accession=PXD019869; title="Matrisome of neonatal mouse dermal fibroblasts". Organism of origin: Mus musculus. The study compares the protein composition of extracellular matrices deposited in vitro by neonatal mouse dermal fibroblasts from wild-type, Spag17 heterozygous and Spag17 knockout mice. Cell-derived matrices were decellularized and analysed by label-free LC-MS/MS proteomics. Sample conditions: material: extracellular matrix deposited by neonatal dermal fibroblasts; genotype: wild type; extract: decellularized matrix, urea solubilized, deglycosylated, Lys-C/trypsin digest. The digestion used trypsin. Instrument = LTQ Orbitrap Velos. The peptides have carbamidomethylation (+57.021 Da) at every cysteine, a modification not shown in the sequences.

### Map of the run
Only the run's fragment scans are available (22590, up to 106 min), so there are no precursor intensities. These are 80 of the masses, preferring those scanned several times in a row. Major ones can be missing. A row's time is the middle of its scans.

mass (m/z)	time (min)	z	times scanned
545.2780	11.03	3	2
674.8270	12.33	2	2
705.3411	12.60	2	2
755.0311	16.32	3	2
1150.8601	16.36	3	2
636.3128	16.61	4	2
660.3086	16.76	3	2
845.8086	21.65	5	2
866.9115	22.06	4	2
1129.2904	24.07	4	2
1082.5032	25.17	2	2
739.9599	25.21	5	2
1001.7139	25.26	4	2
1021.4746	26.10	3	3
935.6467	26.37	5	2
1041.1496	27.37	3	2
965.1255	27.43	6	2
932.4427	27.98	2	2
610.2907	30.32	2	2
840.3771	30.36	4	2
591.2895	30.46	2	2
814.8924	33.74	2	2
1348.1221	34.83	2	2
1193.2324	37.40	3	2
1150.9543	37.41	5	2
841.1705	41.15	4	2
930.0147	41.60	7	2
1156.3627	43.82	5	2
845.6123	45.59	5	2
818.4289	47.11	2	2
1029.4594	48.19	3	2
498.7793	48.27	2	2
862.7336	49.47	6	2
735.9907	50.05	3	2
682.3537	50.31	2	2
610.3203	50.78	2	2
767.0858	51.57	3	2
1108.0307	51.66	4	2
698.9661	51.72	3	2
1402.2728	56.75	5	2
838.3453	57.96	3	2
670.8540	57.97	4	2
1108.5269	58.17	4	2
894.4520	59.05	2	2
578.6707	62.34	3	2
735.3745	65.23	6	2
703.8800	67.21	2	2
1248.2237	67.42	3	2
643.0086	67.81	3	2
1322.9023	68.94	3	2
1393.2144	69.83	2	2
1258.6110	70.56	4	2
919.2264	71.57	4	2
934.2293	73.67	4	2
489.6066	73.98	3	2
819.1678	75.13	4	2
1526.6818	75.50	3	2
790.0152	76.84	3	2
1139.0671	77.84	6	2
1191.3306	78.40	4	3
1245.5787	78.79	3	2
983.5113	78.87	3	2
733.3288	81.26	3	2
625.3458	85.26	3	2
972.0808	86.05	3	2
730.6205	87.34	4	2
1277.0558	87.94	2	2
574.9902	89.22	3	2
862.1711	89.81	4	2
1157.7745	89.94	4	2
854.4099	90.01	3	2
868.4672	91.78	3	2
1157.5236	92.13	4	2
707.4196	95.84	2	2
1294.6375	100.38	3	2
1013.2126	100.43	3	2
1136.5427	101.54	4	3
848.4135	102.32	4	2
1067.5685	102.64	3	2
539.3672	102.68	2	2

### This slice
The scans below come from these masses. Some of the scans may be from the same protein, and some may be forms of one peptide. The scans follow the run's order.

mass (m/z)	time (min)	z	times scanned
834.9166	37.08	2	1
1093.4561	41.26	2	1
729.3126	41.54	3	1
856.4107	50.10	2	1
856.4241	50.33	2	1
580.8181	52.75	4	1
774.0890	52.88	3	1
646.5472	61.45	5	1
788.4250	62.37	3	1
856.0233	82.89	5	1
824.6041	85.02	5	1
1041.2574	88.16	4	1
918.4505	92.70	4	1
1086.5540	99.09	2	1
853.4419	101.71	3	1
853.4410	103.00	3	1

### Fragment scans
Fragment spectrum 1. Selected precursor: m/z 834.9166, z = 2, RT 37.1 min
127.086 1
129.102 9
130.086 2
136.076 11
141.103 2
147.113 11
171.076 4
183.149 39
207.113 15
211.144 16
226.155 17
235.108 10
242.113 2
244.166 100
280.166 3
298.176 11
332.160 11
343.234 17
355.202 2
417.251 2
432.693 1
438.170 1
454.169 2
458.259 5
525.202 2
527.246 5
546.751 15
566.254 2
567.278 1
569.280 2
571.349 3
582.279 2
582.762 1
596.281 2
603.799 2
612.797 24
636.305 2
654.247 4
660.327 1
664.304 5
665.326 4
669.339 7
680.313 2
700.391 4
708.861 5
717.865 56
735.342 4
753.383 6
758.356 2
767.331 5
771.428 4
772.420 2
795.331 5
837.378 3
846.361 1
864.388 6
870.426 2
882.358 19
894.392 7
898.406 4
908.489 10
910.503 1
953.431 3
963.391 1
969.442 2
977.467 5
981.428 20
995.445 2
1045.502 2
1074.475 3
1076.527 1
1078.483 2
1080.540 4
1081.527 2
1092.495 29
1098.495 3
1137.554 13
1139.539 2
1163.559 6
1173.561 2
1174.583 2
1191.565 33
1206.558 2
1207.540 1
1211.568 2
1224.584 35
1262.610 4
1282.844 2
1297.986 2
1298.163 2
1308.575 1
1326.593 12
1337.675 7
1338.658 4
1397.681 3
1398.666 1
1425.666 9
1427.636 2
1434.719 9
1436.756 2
Shortlist:
1. YAPISGGDHAEIDVPK	99%
Protein: Tenascin (Tnc, Q80YX1)
Peak identities: 129.102: y1-H2O, 130.086: y1-NH3, 136.076: immonium Y, 147.113: y1, 183.149: PI-CO internal, 207.113: a2, 211.144: PI internal, 226.155: y2-H2O, 235.108: b2, 244.166: y2, 280.166: PIS-H2O internal, 298.176: PIS internal, 332.160: b3, 343.234: y3, 458.259: y4, 527.246: PISGGD internal, 569.280: y11++, 571.349: y5, 603.799: y12-H2O++, 612.797: y12++, 660.327: y13-H2O++, 669.339: y13++, 700.391: y6, 708.861: y14-H2O++, 717.865: y14++, 753.383: y15++, 771.428: y7, 898.406: b9, 908.489: y8, 969.442: b10, 1080.540: y10, 1098.495: b11, 1137.554: y11, 1211.568: b12, 1224.584: y12, 1308.575: b13-H2O, 1326.593: b13, 1337.675: y13, 1425.666: b14, 1434.719: y14

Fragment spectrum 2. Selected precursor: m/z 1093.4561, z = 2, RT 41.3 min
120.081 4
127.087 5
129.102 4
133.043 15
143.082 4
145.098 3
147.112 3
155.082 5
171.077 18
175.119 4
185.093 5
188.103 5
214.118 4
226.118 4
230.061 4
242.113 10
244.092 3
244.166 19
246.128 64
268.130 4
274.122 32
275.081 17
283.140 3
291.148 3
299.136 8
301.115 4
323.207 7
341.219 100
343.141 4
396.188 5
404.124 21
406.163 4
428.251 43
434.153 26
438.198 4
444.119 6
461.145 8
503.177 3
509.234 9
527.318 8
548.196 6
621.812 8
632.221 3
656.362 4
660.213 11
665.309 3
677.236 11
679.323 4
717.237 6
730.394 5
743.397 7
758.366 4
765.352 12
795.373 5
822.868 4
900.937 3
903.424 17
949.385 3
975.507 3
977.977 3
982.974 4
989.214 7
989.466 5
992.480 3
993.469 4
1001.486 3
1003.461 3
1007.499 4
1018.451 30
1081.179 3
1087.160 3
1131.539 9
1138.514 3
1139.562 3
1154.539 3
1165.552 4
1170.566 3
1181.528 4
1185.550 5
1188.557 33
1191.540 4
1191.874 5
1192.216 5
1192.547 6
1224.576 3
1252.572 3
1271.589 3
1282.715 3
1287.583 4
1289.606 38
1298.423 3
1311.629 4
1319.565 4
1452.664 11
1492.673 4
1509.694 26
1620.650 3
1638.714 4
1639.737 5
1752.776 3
Shortlist:
1. CICNEGYTGIDCSEVSPPK	90%
Protein: Tenascin (Tnc, Q80YX1)
Peak identities: 129.102: y1-H2O, 133.043: a1, 147.112: y1, 185.093: SP internal, 244.092: NE internal, 244.166: y2, 246.128: a2, 274.122: b2, 275.081: CN internal, 301.115: NEG internal, 323.207: y3-H2O, 341.219: y3, 404.124: CNE internal, 428.251: y4, 434.153: b3, 461.145: CNEG internal, 527.318: y5, 548.196: b4, 656.362: y6, 660.213: b5-NH3, 677.236: b5, 717.237: b6-NH3, 743.397: y7, 903.424: y8, 1018.451: y9, 1131.539: y10, 1188.557: y11, 1271.589: y12-H2O, 1289.606: y12, 1452.664: y13, 1492.673: y14-NH3, 1509.694: y14, 1752.776: y16

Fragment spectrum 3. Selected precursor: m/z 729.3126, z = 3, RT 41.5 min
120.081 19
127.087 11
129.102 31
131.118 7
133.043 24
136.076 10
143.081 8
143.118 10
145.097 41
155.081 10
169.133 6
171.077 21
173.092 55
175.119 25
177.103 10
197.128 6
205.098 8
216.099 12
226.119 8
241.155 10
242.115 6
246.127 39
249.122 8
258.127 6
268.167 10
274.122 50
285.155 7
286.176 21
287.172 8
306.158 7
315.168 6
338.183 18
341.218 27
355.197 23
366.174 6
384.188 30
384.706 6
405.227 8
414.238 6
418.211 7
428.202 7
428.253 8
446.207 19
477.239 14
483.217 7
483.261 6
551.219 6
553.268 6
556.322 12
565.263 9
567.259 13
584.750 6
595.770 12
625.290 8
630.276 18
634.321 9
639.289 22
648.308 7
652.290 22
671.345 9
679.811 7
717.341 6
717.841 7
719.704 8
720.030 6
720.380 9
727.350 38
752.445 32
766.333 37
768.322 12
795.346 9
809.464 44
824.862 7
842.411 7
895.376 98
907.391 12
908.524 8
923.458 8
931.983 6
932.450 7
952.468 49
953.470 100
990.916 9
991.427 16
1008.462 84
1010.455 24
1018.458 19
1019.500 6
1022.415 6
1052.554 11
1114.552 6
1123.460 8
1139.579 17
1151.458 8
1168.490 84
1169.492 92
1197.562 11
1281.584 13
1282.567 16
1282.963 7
Same neutral mass as scan 2, at another charge and at about the same time. Shared peaks include that scan's b2, y3, y4 and y9.
Shortlist:
1. CICNEGYTGIDCSEVSPPK	60%
Protein: Tenascin (Tnc, Q80YX1), if the peptide is right
Peak identities: 129.102: y1-H2O, 133.043: a1, 136.076: immonium Y, 246.127: a2, 274.122: b2, 341.218: y3, 428.253: y4, 717.841: y13-H2O++, 1018.458: y9, 1151.458: b10-NH3, 1168.490: b10, 1169.492: b10 isotope

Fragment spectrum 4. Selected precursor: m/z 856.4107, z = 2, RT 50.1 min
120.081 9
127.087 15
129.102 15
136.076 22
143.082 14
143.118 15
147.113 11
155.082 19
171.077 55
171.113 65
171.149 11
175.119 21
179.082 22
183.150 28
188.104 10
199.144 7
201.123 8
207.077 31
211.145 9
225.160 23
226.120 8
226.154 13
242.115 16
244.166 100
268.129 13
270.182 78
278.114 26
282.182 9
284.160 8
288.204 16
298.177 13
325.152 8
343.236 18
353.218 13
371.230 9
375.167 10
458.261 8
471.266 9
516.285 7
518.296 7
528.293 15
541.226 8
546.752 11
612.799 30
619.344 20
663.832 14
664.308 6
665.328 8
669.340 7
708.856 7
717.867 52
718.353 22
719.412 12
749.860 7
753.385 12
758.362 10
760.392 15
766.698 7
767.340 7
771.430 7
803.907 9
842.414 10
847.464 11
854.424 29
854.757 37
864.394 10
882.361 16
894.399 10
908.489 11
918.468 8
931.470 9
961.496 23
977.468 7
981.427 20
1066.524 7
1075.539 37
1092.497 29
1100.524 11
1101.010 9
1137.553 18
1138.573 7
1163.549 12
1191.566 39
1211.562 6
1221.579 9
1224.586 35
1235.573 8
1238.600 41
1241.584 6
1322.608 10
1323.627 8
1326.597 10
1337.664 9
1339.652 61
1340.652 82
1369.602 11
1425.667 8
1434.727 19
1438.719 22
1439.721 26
Compared with scan 1, the neutral mass is about 42.99 Da heavier. Recurring here: that scan's y11, y12, y12++, y13, y13++, y14, y14++ and y15++. Shifted by that mass: scan 1's b13 to 1369.602.
Shortlist:
1. (carb)-YAPISGGDHAEIDVPK	90%
Protein: Tenascin (Tnc, Q80YX1)
Peak identities: 129.102: y1-H2O, 136.076: immonium Y, 147.113: y1, 179.082: a1, 207.077: b1, 226.154: y2-H2O, 244.166: y2, 278.114: b2, 282.182: API internal, 298.177: PIS internal, 343.236: y3, 375.167: b3, 458.261: y4, 612.799: y12++, 669.340: y13++, 708.856: y14-H2O++, 717.867: y14++, 753.385: y15++, 771.430: y7, 908.489: y8, 1137.553: y11, 1224.586: y12, 1337.664: y13, 1369.602: b13, 1434.727: y14

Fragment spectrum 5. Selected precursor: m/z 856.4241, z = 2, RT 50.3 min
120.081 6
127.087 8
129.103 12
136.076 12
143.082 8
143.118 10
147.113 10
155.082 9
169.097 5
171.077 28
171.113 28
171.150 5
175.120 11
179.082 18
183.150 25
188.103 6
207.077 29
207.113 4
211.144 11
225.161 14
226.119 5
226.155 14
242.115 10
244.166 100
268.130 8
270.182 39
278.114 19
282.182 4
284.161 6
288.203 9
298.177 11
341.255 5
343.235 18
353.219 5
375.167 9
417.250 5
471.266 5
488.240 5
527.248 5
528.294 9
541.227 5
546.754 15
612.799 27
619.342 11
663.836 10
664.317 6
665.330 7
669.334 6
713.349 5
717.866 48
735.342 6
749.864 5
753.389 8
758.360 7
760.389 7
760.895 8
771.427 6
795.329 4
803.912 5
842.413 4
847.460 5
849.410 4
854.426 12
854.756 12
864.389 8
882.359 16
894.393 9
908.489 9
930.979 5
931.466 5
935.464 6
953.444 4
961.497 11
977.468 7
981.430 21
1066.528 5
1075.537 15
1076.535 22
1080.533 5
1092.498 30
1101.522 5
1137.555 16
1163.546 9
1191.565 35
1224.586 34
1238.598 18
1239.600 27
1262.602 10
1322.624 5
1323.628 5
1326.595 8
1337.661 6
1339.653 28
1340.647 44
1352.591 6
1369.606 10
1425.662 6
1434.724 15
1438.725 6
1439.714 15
Same precursor as scan 4 and at about the same time. Shared peaks include scan 4's y8, y11, y12, y12++, y13++, y14, y14++ and y15++.
Shortlist:
1. (carb)-YAPISGGDHAEIDVPK	90%
Protein: Tenascin (Tnc, Q80YX1)
Peak identities: 129.103: y1-H2O, 136.076: immonium Y, 147.113: y1, 179.082: a1, 207.077: b1, 226.155: y2-H2O, 244.166: y2, 278.114: b2, 282.182: API internal, 298.177: PIS internal, 343.235: y3, 375.167: b3, 527.248: PISGGD internal, 612.799: y12++, 669.334: y13++, 717.866: y14++, 753.389: y15++, 771.427: y7, 908.489: y8, 1080.533: y10, 1137.555: y11, 1224.586: y12, 1369.606: b13, 1434.724: y14

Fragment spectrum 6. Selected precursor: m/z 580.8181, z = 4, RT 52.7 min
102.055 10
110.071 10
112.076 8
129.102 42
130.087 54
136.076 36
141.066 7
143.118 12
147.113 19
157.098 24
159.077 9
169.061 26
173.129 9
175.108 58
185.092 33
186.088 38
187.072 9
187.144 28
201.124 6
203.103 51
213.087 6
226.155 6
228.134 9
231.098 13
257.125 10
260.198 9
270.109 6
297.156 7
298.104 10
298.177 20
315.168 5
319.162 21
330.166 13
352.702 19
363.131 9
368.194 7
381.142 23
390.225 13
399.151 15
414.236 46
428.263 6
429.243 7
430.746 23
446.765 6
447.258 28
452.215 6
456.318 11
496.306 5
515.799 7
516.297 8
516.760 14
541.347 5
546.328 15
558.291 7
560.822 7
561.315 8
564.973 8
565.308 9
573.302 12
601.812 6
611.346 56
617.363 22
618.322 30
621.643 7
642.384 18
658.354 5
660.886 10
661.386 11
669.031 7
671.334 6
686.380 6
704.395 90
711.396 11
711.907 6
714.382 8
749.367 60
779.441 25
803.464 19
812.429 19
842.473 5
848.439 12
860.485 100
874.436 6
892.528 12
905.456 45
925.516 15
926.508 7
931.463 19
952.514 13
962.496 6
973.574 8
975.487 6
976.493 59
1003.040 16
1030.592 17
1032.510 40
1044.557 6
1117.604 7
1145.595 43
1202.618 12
Shortlist:
1. TTLTGLRPGTEYGIGVSAVKGDK	99%
Protein: Tenascin (Tnc, Q80YX1)
Peak identities: 102.055: immonium E, 129.102: y1-H2O, 130.087: y1-NH3, 136.076: immonium Y, 147.113: y1, 175.108: a2, 185.092: b2-H2O, 203.103: b2, 228.134: GIG internal, 298.177: b3-H2O, 315.168: GVSA internal, 319.162: y3, 352.702: y7++, 428.263: TGLR internal, 429.243: y4-H2O, 430.746: y9++, 447.258: y4, 515.799: y11++, 516.297: y11++ isotope, 546.328: y5, 617.363: y6, 669.031: y20+++, 686.380: y7-H2O, 704.395: y7, 803.464: y8, 842.473: y9-H2O, 860.485: y9, 952.514: y19++, 973.574: y10, 1003.040: y20++, 1030.592: y11

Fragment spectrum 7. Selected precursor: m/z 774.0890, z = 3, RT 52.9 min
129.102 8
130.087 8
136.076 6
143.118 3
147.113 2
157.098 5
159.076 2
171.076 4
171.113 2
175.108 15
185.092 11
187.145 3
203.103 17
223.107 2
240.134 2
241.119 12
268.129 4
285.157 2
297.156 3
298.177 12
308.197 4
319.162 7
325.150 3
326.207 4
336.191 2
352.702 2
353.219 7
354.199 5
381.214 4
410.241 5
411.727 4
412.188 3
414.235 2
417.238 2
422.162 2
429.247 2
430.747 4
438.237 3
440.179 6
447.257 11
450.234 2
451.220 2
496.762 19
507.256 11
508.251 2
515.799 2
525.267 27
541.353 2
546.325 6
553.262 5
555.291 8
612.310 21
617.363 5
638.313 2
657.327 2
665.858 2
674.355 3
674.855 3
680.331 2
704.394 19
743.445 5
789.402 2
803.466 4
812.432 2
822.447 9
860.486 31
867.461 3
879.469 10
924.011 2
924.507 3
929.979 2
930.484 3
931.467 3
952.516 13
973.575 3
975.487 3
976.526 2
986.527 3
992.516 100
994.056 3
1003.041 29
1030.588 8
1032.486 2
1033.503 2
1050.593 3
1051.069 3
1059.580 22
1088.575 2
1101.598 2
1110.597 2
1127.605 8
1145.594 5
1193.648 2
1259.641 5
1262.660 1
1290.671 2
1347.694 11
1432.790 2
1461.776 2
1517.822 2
The same neutral mass as scan 6, at another charge and at about the same time. The peaks in common include that scan's y8, y9, y9++, y10, y11, y11++, y19++ and y20++.
Shortlist:
1. TTLTGLRPGTEYGIGVSAVKGDK	99%
Protein: Tenascin (Tnc, Q80YX1)
Peak identities: 129.102: y1-H2O, 130.087: y1-NH3, 136.076: immonium Y, 143.118: GL-CO internal, 147.113: y1, 157.098: GV internal, 159.076: TG internal, 171.113: GL internal, 175.108: a2, 185.092: b2-H2O, 203.103: b2, 298.177: b3-H2O, 319.162: y3, 352.702: y7++, 417.238: b4, 429.247: y4-H2O, 430.747: y9++, 447.257: y4, 515.799: y11++, 546.325: y5, 617.363: y6, 674.355: b13++, 674.855: b13++ isotope, 704.394: y7, 743.445: b7, 789.402: y16++, 803.466: y8, 860.486: y9, 867.461: y17++, 879.469: b18-NH3++, 924.011: y18++, 924.507: y18++ isotope, 952.516: y19++, 973.575: y10, 1003.041: y20++, 1030.588: y11, 1050.593: y21-H2O++, 1051.069: y21-NH3++, 1059.580: y21++, 1101.598: y22-NH3++, 1127.605: b11, 1193.648: y12, 1290.671: b12, 1347.694: b13

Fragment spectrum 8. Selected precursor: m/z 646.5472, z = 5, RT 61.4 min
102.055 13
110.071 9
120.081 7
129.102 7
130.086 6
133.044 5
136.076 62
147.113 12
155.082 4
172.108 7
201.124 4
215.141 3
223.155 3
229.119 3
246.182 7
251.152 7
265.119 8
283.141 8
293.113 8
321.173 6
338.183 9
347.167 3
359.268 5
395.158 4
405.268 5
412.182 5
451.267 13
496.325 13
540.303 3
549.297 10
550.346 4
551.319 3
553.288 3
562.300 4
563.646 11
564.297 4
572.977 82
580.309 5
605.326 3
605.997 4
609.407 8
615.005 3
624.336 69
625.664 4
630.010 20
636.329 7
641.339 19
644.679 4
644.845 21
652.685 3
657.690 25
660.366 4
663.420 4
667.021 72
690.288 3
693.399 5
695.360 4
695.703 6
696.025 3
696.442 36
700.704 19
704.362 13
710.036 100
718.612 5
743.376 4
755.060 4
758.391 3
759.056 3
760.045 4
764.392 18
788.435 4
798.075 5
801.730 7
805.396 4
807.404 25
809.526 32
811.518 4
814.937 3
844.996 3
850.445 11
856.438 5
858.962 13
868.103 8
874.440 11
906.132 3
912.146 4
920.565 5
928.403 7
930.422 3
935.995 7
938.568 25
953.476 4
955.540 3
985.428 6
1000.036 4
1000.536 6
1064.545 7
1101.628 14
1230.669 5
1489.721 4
Shortlist:
1. SLRRPETSYRQTGLAPGQEYEISLHIVK	99%
Protein: Tenascin (Tnc, Q80YX1)
Peak identities: 102.055: immonium E, 110.071: immonium H, 129.102: y1-H2O, 130.086: y1-NH3, 136.076: immonium Y, 147.113: y1, 155.082: PG internal, 201.124: b2, 223.155: LH-CO internal, 246.182: y2, 251.152: LH internal, 265.119: EY-CO internal, 283.141: PGQ internal, 293.113: EY internal, 338.183: SLH internal, 359.268: y3, 405.268: y7++, 412.182: PGQE internal, 451.267: ISLH internal, 496.325: y4, 549.297: b14+++, 551.319: y9++, 572.977: b15+++, 605.326: b16+++, 609.407: y5, 624.336: b17+++, 667.021: b18+++, 696.442: y6, 710.036: b19+++, 758.391: b13-NH3++, 764.392: b20+++, 807.404: b21+++, 809.526: y7, 814.937: b14-NH3++, 850.445: b15-NH3++, 858.962: b15++, 906.132: y24+++, 920.565: y8-H2O, 935.995: b17++, 938.568: y8, 1000.036: b18++, 1000.536: b18++ isotope, 1064.545: b19++, 1101.628: y9, 1230.669: y10

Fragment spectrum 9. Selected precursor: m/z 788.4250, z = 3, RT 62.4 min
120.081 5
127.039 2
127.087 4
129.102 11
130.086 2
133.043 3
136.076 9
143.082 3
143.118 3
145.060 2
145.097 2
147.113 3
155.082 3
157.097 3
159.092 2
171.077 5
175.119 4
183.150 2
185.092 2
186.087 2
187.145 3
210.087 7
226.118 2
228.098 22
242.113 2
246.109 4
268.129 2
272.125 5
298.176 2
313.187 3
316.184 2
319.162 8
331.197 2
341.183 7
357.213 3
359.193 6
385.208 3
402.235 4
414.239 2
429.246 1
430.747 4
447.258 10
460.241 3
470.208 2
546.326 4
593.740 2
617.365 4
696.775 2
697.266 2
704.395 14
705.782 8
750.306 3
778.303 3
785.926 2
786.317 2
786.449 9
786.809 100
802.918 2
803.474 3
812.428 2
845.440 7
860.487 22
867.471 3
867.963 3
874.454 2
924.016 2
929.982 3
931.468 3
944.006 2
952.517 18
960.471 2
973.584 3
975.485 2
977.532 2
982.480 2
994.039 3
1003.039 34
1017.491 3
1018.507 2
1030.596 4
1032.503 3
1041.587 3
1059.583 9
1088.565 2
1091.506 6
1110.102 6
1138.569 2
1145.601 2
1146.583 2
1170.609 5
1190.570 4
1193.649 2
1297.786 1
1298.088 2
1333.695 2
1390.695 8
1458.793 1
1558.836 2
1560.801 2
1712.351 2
Against scan 7, this peptide measures about 43.01 Da heavier. Recurring here: that scan's y10, y11, y12, y17++, y18++, y19++, y20++ and y21++. Shifted by that mass: that scan's b2 to 246.109, b4 to 460.241, b7 to 786.449, b11 to 1170.609, b12 to 1333.695.
Shortlist:
1. (carb)-TTLTGLRPGTEYGIGVSAVKGDK	85%
Protein: Tenascin (Tnc, Q80YX1)
Peak identities: 127.087: PG-CO internal, 129.102: y1-H2O, 130.086: y1-NH3, 136.076: immonium Y, 145.060: b1, 147.113: y1, 155.082: PG internal, 157.097: GV internal, 228.098: b2-H2O, 246.109: b2, 319.162: y3, 331.197: a3, 341.183: b3-H2O, 357.213: IGVS internal, 359.193: b3, 385.208: b7-NH3++, 402.235: y8++, 429.246: y4-H2O, 430.747: y9++, 447.258: y4, 460.241: b4, 546.326: y5, 617.365: y6, 704.395: y7, 786.449: b7, 803.474: y8, 860.487: y9, 867.471: y17++, 924.016: y18++, 944.006: y19-NH3++, 952.517: y19++, 973.584: y10, 994.039: y20-H2O++, 1003.039: y20++, 1030.596: y11, 1041.587: b10, 1059.583: y21++, 1110.102: y22++, 1170.609: b11, 1193.649: y12, 1333.695: b12, 1390.695: b13, 1560.801: b15

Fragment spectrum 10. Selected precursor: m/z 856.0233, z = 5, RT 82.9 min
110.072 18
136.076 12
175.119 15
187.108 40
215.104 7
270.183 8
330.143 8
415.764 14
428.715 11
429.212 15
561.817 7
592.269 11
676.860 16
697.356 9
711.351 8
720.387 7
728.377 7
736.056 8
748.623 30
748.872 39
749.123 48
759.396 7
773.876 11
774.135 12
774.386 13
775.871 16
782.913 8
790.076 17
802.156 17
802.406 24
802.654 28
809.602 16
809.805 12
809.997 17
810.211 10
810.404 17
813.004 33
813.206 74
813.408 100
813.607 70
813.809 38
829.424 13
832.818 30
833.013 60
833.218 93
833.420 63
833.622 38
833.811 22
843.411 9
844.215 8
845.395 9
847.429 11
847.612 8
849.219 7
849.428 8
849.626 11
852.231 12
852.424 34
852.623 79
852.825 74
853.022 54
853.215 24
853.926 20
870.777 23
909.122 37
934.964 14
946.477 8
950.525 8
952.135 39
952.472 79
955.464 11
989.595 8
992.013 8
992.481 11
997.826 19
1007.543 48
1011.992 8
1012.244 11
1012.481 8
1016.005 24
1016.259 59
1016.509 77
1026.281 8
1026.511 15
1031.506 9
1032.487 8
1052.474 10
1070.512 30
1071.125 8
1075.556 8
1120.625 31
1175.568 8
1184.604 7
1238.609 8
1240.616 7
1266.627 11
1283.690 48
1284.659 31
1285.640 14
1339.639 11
Shortlist:
1. DVPGDRTTIDLTHEDNQYSIGNLRPDTEYEVSLISRR selected as M+1	65%
2. DVPGDRTTIDLTHEDN(deam)QYSIGNLRPDTEYEVSLISRR	15%
3. DVPGDRTTIDLTHEDNQYSIGN(deam)LRPDTEYEVSLISRR	5%
4. DVPGDRTTIDLTHEDNQ(deam)YSIGNLRPDTEYEVSLISRR	5%
The 1 Da shift has two readings: isotope or deamidation.
Protein: Tenascin (Tnc, Q80YX1)
Peak identities (top candidate): 110.072: immonium H, 136.076: immonium Y, 175.119: y1, 187.108: a2, 215.104: b2, 415.764: y7++, 561.817: y9++, 676.860: y11++, 711.351: b13++, 774.386: y13-NH3++, 775.871: b14++, 782.913: y13++, 790.076: y20+++, 813.004: y35^5, 813.206: y35^5 isotope, 813.408: y35^5 2nd isotope, 813.607: y35^5 3rd isotope, 832.818: y36^5, 833.013: y36^5 isotope, 833.218: y36^5 2nd isotope, 833.420: y36^5 3rd isotope, 852.231: prec-H2O^5, 852.424: prec-NH3^5, 852.623: prec-NH3^5 isotope, 852.825: prec-NH3^5 2nd isotope, 853.022: prec-NH3^5 3rd isotope, 870.777: y22+++, 909.122: y23+++, 952.135: y24+++, 952.472: y24+++ isotope, 997.826: y25+++, 1031.506: y26+++, 1070.512: b10, 1184.604: y20++, 1266.627: b12-H2O, 1284.659: b12

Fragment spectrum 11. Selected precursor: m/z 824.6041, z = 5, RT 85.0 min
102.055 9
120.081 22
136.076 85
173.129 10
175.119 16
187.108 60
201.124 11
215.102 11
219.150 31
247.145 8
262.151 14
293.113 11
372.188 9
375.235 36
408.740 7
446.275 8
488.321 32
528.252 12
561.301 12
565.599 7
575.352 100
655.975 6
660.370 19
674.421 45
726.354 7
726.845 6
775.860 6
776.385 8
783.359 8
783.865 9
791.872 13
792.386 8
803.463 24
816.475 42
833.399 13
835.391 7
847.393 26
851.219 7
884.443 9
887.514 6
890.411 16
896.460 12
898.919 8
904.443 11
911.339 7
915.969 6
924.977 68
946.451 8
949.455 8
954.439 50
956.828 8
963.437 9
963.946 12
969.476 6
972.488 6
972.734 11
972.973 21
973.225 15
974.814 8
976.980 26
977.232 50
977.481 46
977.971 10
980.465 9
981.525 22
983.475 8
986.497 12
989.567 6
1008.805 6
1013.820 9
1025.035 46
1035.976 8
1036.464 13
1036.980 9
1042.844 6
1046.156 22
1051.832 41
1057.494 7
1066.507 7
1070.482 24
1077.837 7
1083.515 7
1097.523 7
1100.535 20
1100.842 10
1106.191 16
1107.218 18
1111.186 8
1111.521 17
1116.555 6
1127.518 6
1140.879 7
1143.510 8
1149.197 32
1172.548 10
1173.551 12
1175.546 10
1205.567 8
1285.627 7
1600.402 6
Shortlist:
1. DVPGDRTTIDLTHEDNQYSIGNLRPDTEYEVSLISR	99%
Protein: Tenascin (Tnc, Q80YX1)
Peak identities: 102.055: immonium E, 136.076: immonium Y, 173.129: SI-CO internal, 175.119: y1, 187.108: a2, 201.124: SI internal, 215.102: b2, 262.151: y2, 293.113: EY internal, 372.188: SIGN internal, 375.235: y3, 488.321: y4, 575.352: y5, 674.421: y6, 803.463: y7, 833.399: b15++, 890.411: b16++, 896.460: y15++, 904.443: b24+++, 915.969: y16-H2O++, 924.977: y16++, 954.439: b17++, 981.525: y17++, 1008.805: b27+++, 1025.035: y18++, 1035.976: b18++, 1051.832: b28+++, 1070.482: b19-H2O++, 1106.191: b29+++, 1127.518: b20-NH3++, 1149.197: b30+++
Apparently also in the isolation window: FVDGLMIHSGDPVNYYVDTAVR, charge 3, m/z 823.40; its peaks: 247.145: b2, 446.275: y4, 561.301: y5, 660.370: y6, 986.497: y8, 1100.535: y9, 1172.548: b11

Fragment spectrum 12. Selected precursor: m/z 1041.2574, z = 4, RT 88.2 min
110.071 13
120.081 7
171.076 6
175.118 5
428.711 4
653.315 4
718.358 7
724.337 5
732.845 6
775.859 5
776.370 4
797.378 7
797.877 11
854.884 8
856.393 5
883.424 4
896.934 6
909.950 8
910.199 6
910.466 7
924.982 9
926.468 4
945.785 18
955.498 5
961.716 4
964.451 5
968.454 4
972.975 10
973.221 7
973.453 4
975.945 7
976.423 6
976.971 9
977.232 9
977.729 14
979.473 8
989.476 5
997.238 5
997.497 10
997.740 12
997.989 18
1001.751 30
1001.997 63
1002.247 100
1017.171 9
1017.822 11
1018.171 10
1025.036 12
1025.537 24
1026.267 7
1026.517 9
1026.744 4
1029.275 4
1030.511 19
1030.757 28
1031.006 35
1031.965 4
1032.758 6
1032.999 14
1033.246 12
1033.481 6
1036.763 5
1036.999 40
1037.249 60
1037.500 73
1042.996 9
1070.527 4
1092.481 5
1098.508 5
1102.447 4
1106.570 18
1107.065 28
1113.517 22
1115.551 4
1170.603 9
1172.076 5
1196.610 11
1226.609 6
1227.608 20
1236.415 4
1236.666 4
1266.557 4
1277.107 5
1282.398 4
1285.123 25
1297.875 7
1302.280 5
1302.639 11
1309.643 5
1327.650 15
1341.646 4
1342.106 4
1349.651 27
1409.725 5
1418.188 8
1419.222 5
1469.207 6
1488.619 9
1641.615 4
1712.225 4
Shortlist: unassigned

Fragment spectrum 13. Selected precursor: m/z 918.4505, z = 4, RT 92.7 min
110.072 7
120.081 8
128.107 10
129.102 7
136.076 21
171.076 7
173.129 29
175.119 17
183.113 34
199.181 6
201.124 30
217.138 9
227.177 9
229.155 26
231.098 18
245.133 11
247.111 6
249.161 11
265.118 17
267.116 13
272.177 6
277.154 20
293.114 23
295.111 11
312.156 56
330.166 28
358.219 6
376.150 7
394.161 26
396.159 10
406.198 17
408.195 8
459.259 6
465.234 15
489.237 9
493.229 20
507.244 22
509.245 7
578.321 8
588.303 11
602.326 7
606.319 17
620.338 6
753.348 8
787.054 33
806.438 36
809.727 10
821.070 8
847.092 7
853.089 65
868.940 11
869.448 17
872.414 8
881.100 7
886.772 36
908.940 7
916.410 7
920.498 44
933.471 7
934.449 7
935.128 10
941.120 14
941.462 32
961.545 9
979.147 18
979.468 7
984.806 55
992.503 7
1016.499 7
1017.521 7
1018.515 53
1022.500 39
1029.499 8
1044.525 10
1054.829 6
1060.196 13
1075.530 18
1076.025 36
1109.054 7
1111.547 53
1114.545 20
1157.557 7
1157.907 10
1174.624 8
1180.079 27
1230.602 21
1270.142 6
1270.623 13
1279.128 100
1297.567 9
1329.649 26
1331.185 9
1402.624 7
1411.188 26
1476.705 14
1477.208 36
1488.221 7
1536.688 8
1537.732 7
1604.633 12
Shortlist:
1. VTEYLIMYTPTHADGLEMQFRVPGDQTSTTIR	99%
Protein: Tenascin (Tnc, Q80YX1)
Peak identities: 110.072: immonium H, 120.081: immonium F, 136.076: immonium Y, 173.129: a2, 175.119: y1, 183.113: b2-H2O, 199.181: LI-CO internal, 201.124: b2, 217.138: IM-CO internal, 227.177: LI internal, 231.098: TE internal, 245.133: IM internal, 249.161: YL-CO internal, 265.118: YT internal, 267.116: MY-CO internal, 277.154: YL internal, 293.114: EY internal, 295.111: MY internal, 312.156: b3-H2O, 330.166: b3, 358.219: LIM internal, 376.150: TEY-H2O internal, 394.161: TEY internal, 396.159: MYT internal, 406.198: EYL internal, 408.195: IMY internal, 465.234: a4, 493.229: b4, 507.244: TEYL internal, 509.245: IMYT internal, 578.321: a5, 588.303: b5-H2O, 606.319: b5, 787.054: y21+++, 806.438: y7, 853.089: y23+++, 868.940: y15++, 869.448: y15++ isotope, 886.772: y24+++, 933.471: y16++, 941.120: y25+++, 941.462: y25+++ isotope, 984.806: y26+++, 1018.515: y18++, 1022.500: y27+++, 1060.196: y28+++, 1075.530: y10, 1076.025: y19++, 1111.547: y20++, 1114.545: b9, 1157.557: y30+++, 1180.079: y21++, 1230.602: y22++, 1270.623: y23-NH3++, 1279.128: y23++, 1329.649: y24++, 1411.188: y25++, 1476.705: y26++, 1477.208: y26++ isotope, 1488.221: b26-H2O++

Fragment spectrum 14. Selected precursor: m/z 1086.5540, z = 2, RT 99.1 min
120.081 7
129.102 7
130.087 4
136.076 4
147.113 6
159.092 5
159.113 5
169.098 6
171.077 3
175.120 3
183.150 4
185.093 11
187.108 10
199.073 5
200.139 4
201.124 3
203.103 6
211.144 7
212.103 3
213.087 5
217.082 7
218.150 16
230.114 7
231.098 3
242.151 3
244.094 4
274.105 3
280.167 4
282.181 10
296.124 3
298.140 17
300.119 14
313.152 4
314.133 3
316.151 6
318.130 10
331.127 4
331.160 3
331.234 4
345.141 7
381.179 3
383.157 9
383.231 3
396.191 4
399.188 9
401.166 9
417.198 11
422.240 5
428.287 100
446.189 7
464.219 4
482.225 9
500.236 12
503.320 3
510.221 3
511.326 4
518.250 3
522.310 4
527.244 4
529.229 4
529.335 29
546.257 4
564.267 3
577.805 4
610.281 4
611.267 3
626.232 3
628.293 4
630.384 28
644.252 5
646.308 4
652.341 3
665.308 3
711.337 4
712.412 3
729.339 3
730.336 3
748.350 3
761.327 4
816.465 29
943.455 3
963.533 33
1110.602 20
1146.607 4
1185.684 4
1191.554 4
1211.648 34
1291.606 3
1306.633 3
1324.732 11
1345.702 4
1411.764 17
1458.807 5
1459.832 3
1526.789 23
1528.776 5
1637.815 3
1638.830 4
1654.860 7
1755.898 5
Shortlist:
1. VSETTQDSLTFFWTTPLAK	99%
Protein: Tenascin (Tnc, Q80YX1)
Peak identities: 120.081: immonium F, 129.102: y1-H2O, 130.087: y1-NH3, 147.113: y1, 159.092: immonium W, 159.113: a2, 169.098: b2-H2O, 183.150: PL-CO internal, 185.093: TT-H2O internal, 187.108: b2, 199.073: SE-H2O internal, 200.139: y2-H2O, 201.124: y2-NH3, 203.103: TT internal, 211.144: PL internal, 212.103: TQ-H2O internal, 213.087: ET-H2O internal, 217.082: SE internal, 218.150: y2, 230.114: TQ internal, 231.098: ET internal, 244.094: QD internal, 282.181: PLA internal, 298.140: b3-H2O, 300.119: SET-H2O internal, 313.152: TTQ-H2O internal, 316.151: b3, 318.130: SET internal, 331.127: QDS internal, 331.160: TTQ internal, 331.234: y3, 345.141: TQD internal, 383.231: TPLA internal, 396.191: TFF internal, 399.188: b4-H2O, 417.198: b4, 428.287: y4, 446.189: TTQD internal, 500.236: b5-H2O, 511.326: y5-H2O, 518.250: b5, 529.335: y5, 628.293: b6-H2O, 630.384: y6, 646.308: b6, 761.327: b7, 816.465: y7, 963.533: y8, 1110.602: y9, 1191.554: b11-H2O, 1211.648: y10, 1324.732: y11, 1411.764: y12, 1526.789: y13, 1637.815: y14-NH3, 1638.830: y14-NH3 isotope, 1654.860: y14, 1755.898: y15

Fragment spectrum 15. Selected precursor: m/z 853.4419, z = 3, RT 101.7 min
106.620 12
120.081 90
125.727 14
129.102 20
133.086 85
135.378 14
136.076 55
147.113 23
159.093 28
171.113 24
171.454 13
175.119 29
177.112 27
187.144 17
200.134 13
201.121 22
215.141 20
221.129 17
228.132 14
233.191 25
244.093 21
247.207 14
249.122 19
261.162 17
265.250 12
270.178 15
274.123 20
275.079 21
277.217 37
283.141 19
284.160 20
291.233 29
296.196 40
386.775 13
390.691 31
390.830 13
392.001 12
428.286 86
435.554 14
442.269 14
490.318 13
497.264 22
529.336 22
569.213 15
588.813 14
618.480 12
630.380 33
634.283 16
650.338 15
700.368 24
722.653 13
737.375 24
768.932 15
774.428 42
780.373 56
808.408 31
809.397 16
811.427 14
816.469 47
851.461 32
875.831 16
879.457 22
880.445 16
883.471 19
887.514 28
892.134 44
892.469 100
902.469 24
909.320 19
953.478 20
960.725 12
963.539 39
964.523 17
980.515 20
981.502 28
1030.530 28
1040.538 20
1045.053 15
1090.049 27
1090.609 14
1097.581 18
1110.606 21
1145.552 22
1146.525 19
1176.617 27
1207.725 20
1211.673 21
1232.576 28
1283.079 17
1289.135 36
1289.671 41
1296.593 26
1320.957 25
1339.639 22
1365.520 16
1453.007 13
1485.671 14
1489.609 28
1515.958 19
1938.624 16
Shortlist:
1. DLRVSETTQDSLTFFWTTPLAK selected as M+2	99%
Protein: Tenascin (Tnc, Q80YX1)
Peak identities: 120.081: immonium F, 129.102: y1-H2O, 147.113: y1, 159.093: immonium W, 201.121: a2, 428.286: y4, 529.336: y5, 630.380: y6, 700.368: b6, 816.469: y7, 902.469: b8, 963.539: y8, 1030.530: b9, 1110.606: y9, 1145.552: b10, 1211.673: y10, 1232.576: b11

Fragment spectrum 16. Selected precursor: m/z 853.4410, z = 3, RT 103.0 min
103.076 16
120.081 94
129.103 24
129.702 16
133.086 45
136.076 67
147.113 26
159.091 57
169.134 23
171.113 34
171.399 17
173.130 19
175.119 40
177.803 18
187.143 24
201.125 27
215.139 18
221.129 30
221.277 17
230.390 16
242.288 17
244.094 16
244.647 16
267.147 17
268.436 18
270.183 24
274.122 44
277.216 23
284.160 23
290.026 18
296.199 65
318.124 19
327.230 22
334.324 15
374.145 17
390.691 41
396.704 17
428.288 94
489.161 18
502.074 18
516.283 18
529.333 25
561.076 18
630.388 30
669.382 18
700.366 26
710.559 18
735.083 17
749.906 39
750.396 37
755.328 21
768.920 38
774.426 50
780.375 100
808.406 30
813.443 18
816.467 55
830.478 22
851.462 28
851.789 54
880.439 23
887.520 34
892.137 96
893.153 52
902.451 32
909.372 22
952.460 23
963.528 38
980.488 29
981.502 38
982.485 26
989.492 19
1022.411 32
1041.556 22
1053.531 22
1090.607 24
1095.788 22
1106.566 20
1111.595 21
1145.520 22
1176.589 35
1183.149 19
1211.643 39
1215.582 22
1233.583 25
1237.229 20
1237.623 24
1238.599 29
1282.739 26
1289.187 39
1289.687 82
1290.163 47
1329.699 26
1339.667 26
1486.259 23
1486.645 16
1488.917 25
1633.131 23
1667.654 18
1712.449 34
Shortlist:
1. DLRVSETTQDSLTFFWTTPLAK selected as M+2	90%
Protein: Tenascin (Tnc, Q80YX1)
Peak identities: 120.081: immonium F, 129.103: y1-H2O, 147.113: y1, 159.091: immonium W, 201.125: a2, 428.288: y4, 529.333: y5, 630.388: y6, 700.366: b6, 816.467: y7, 902.451: b8, 963.528: y8, 1211.643: y10

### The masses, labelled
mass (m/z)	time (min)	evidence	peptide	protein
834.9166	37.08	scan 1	YAPISGGDHAEIDVPK	Tnc
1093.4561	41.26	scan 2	CICNEGYTGIDCSEVSPPK	Tnc
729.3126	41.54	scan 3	CICNEGYTGIDCSEVSPPK (uncertain)	Tnc, if the peptide is right
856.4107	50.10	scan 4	(carb)-YAPISGGDHAEIDVPK	Tnc
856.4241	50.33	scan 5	(carb)-YAPISGGDHAEIDVPK	Tnc
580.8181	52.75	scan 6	TTLTGLRPGTEYGIGVSAVKGDK	Tnc
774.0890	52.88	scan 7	TTLTGLRPGTEYGIGVSAVKGDK	Tnc
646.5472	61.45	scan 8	SLRRPETSYRQTGLAPGQEYEISLHIVK	Tnc
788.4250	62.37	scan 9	(carb)-TTLTGLRPGTEYGIGVSAVKGDK	Tnc
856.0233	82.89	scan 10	DVPGDRTTIDLTHEDNQYSIGNLRPDTEYEVSLISRR selected as M+1 (uncertain)	Tnc
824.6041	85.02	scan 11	DVPGDRTTIDLTHEDNQYSIGNLRPDTEYEVSLISR	Tnc
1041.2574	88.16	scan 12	unassigned	-
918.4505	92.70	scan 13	VTEYLIMYTPTHADGLEMQFRVPGDQTSTTIR	Tnc
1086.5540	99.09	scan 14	VSETTQDSLTFFWTTPLAK	Tnc
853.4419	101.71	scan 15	DLRVSETTQDSLTFFWTTPLAK selected as M+2	Tnc
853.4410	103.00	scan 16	DLRVSETTQDSLTFFWTTPLAK selected as M+2	Tnc

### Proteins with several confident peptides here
- Scans 1, 2, 4, 5, 6, 7, 8, 9, 10, 11, 13, 14, 15 and 16: 9 peptides of Tenascin (Tnc, Q80YX1). These scans cover residues 609-627, 649-680, 760-787, 841-877, 927-942, 950-972 and 990-1011 of its 2110 residues. Scan 3 may belong here too.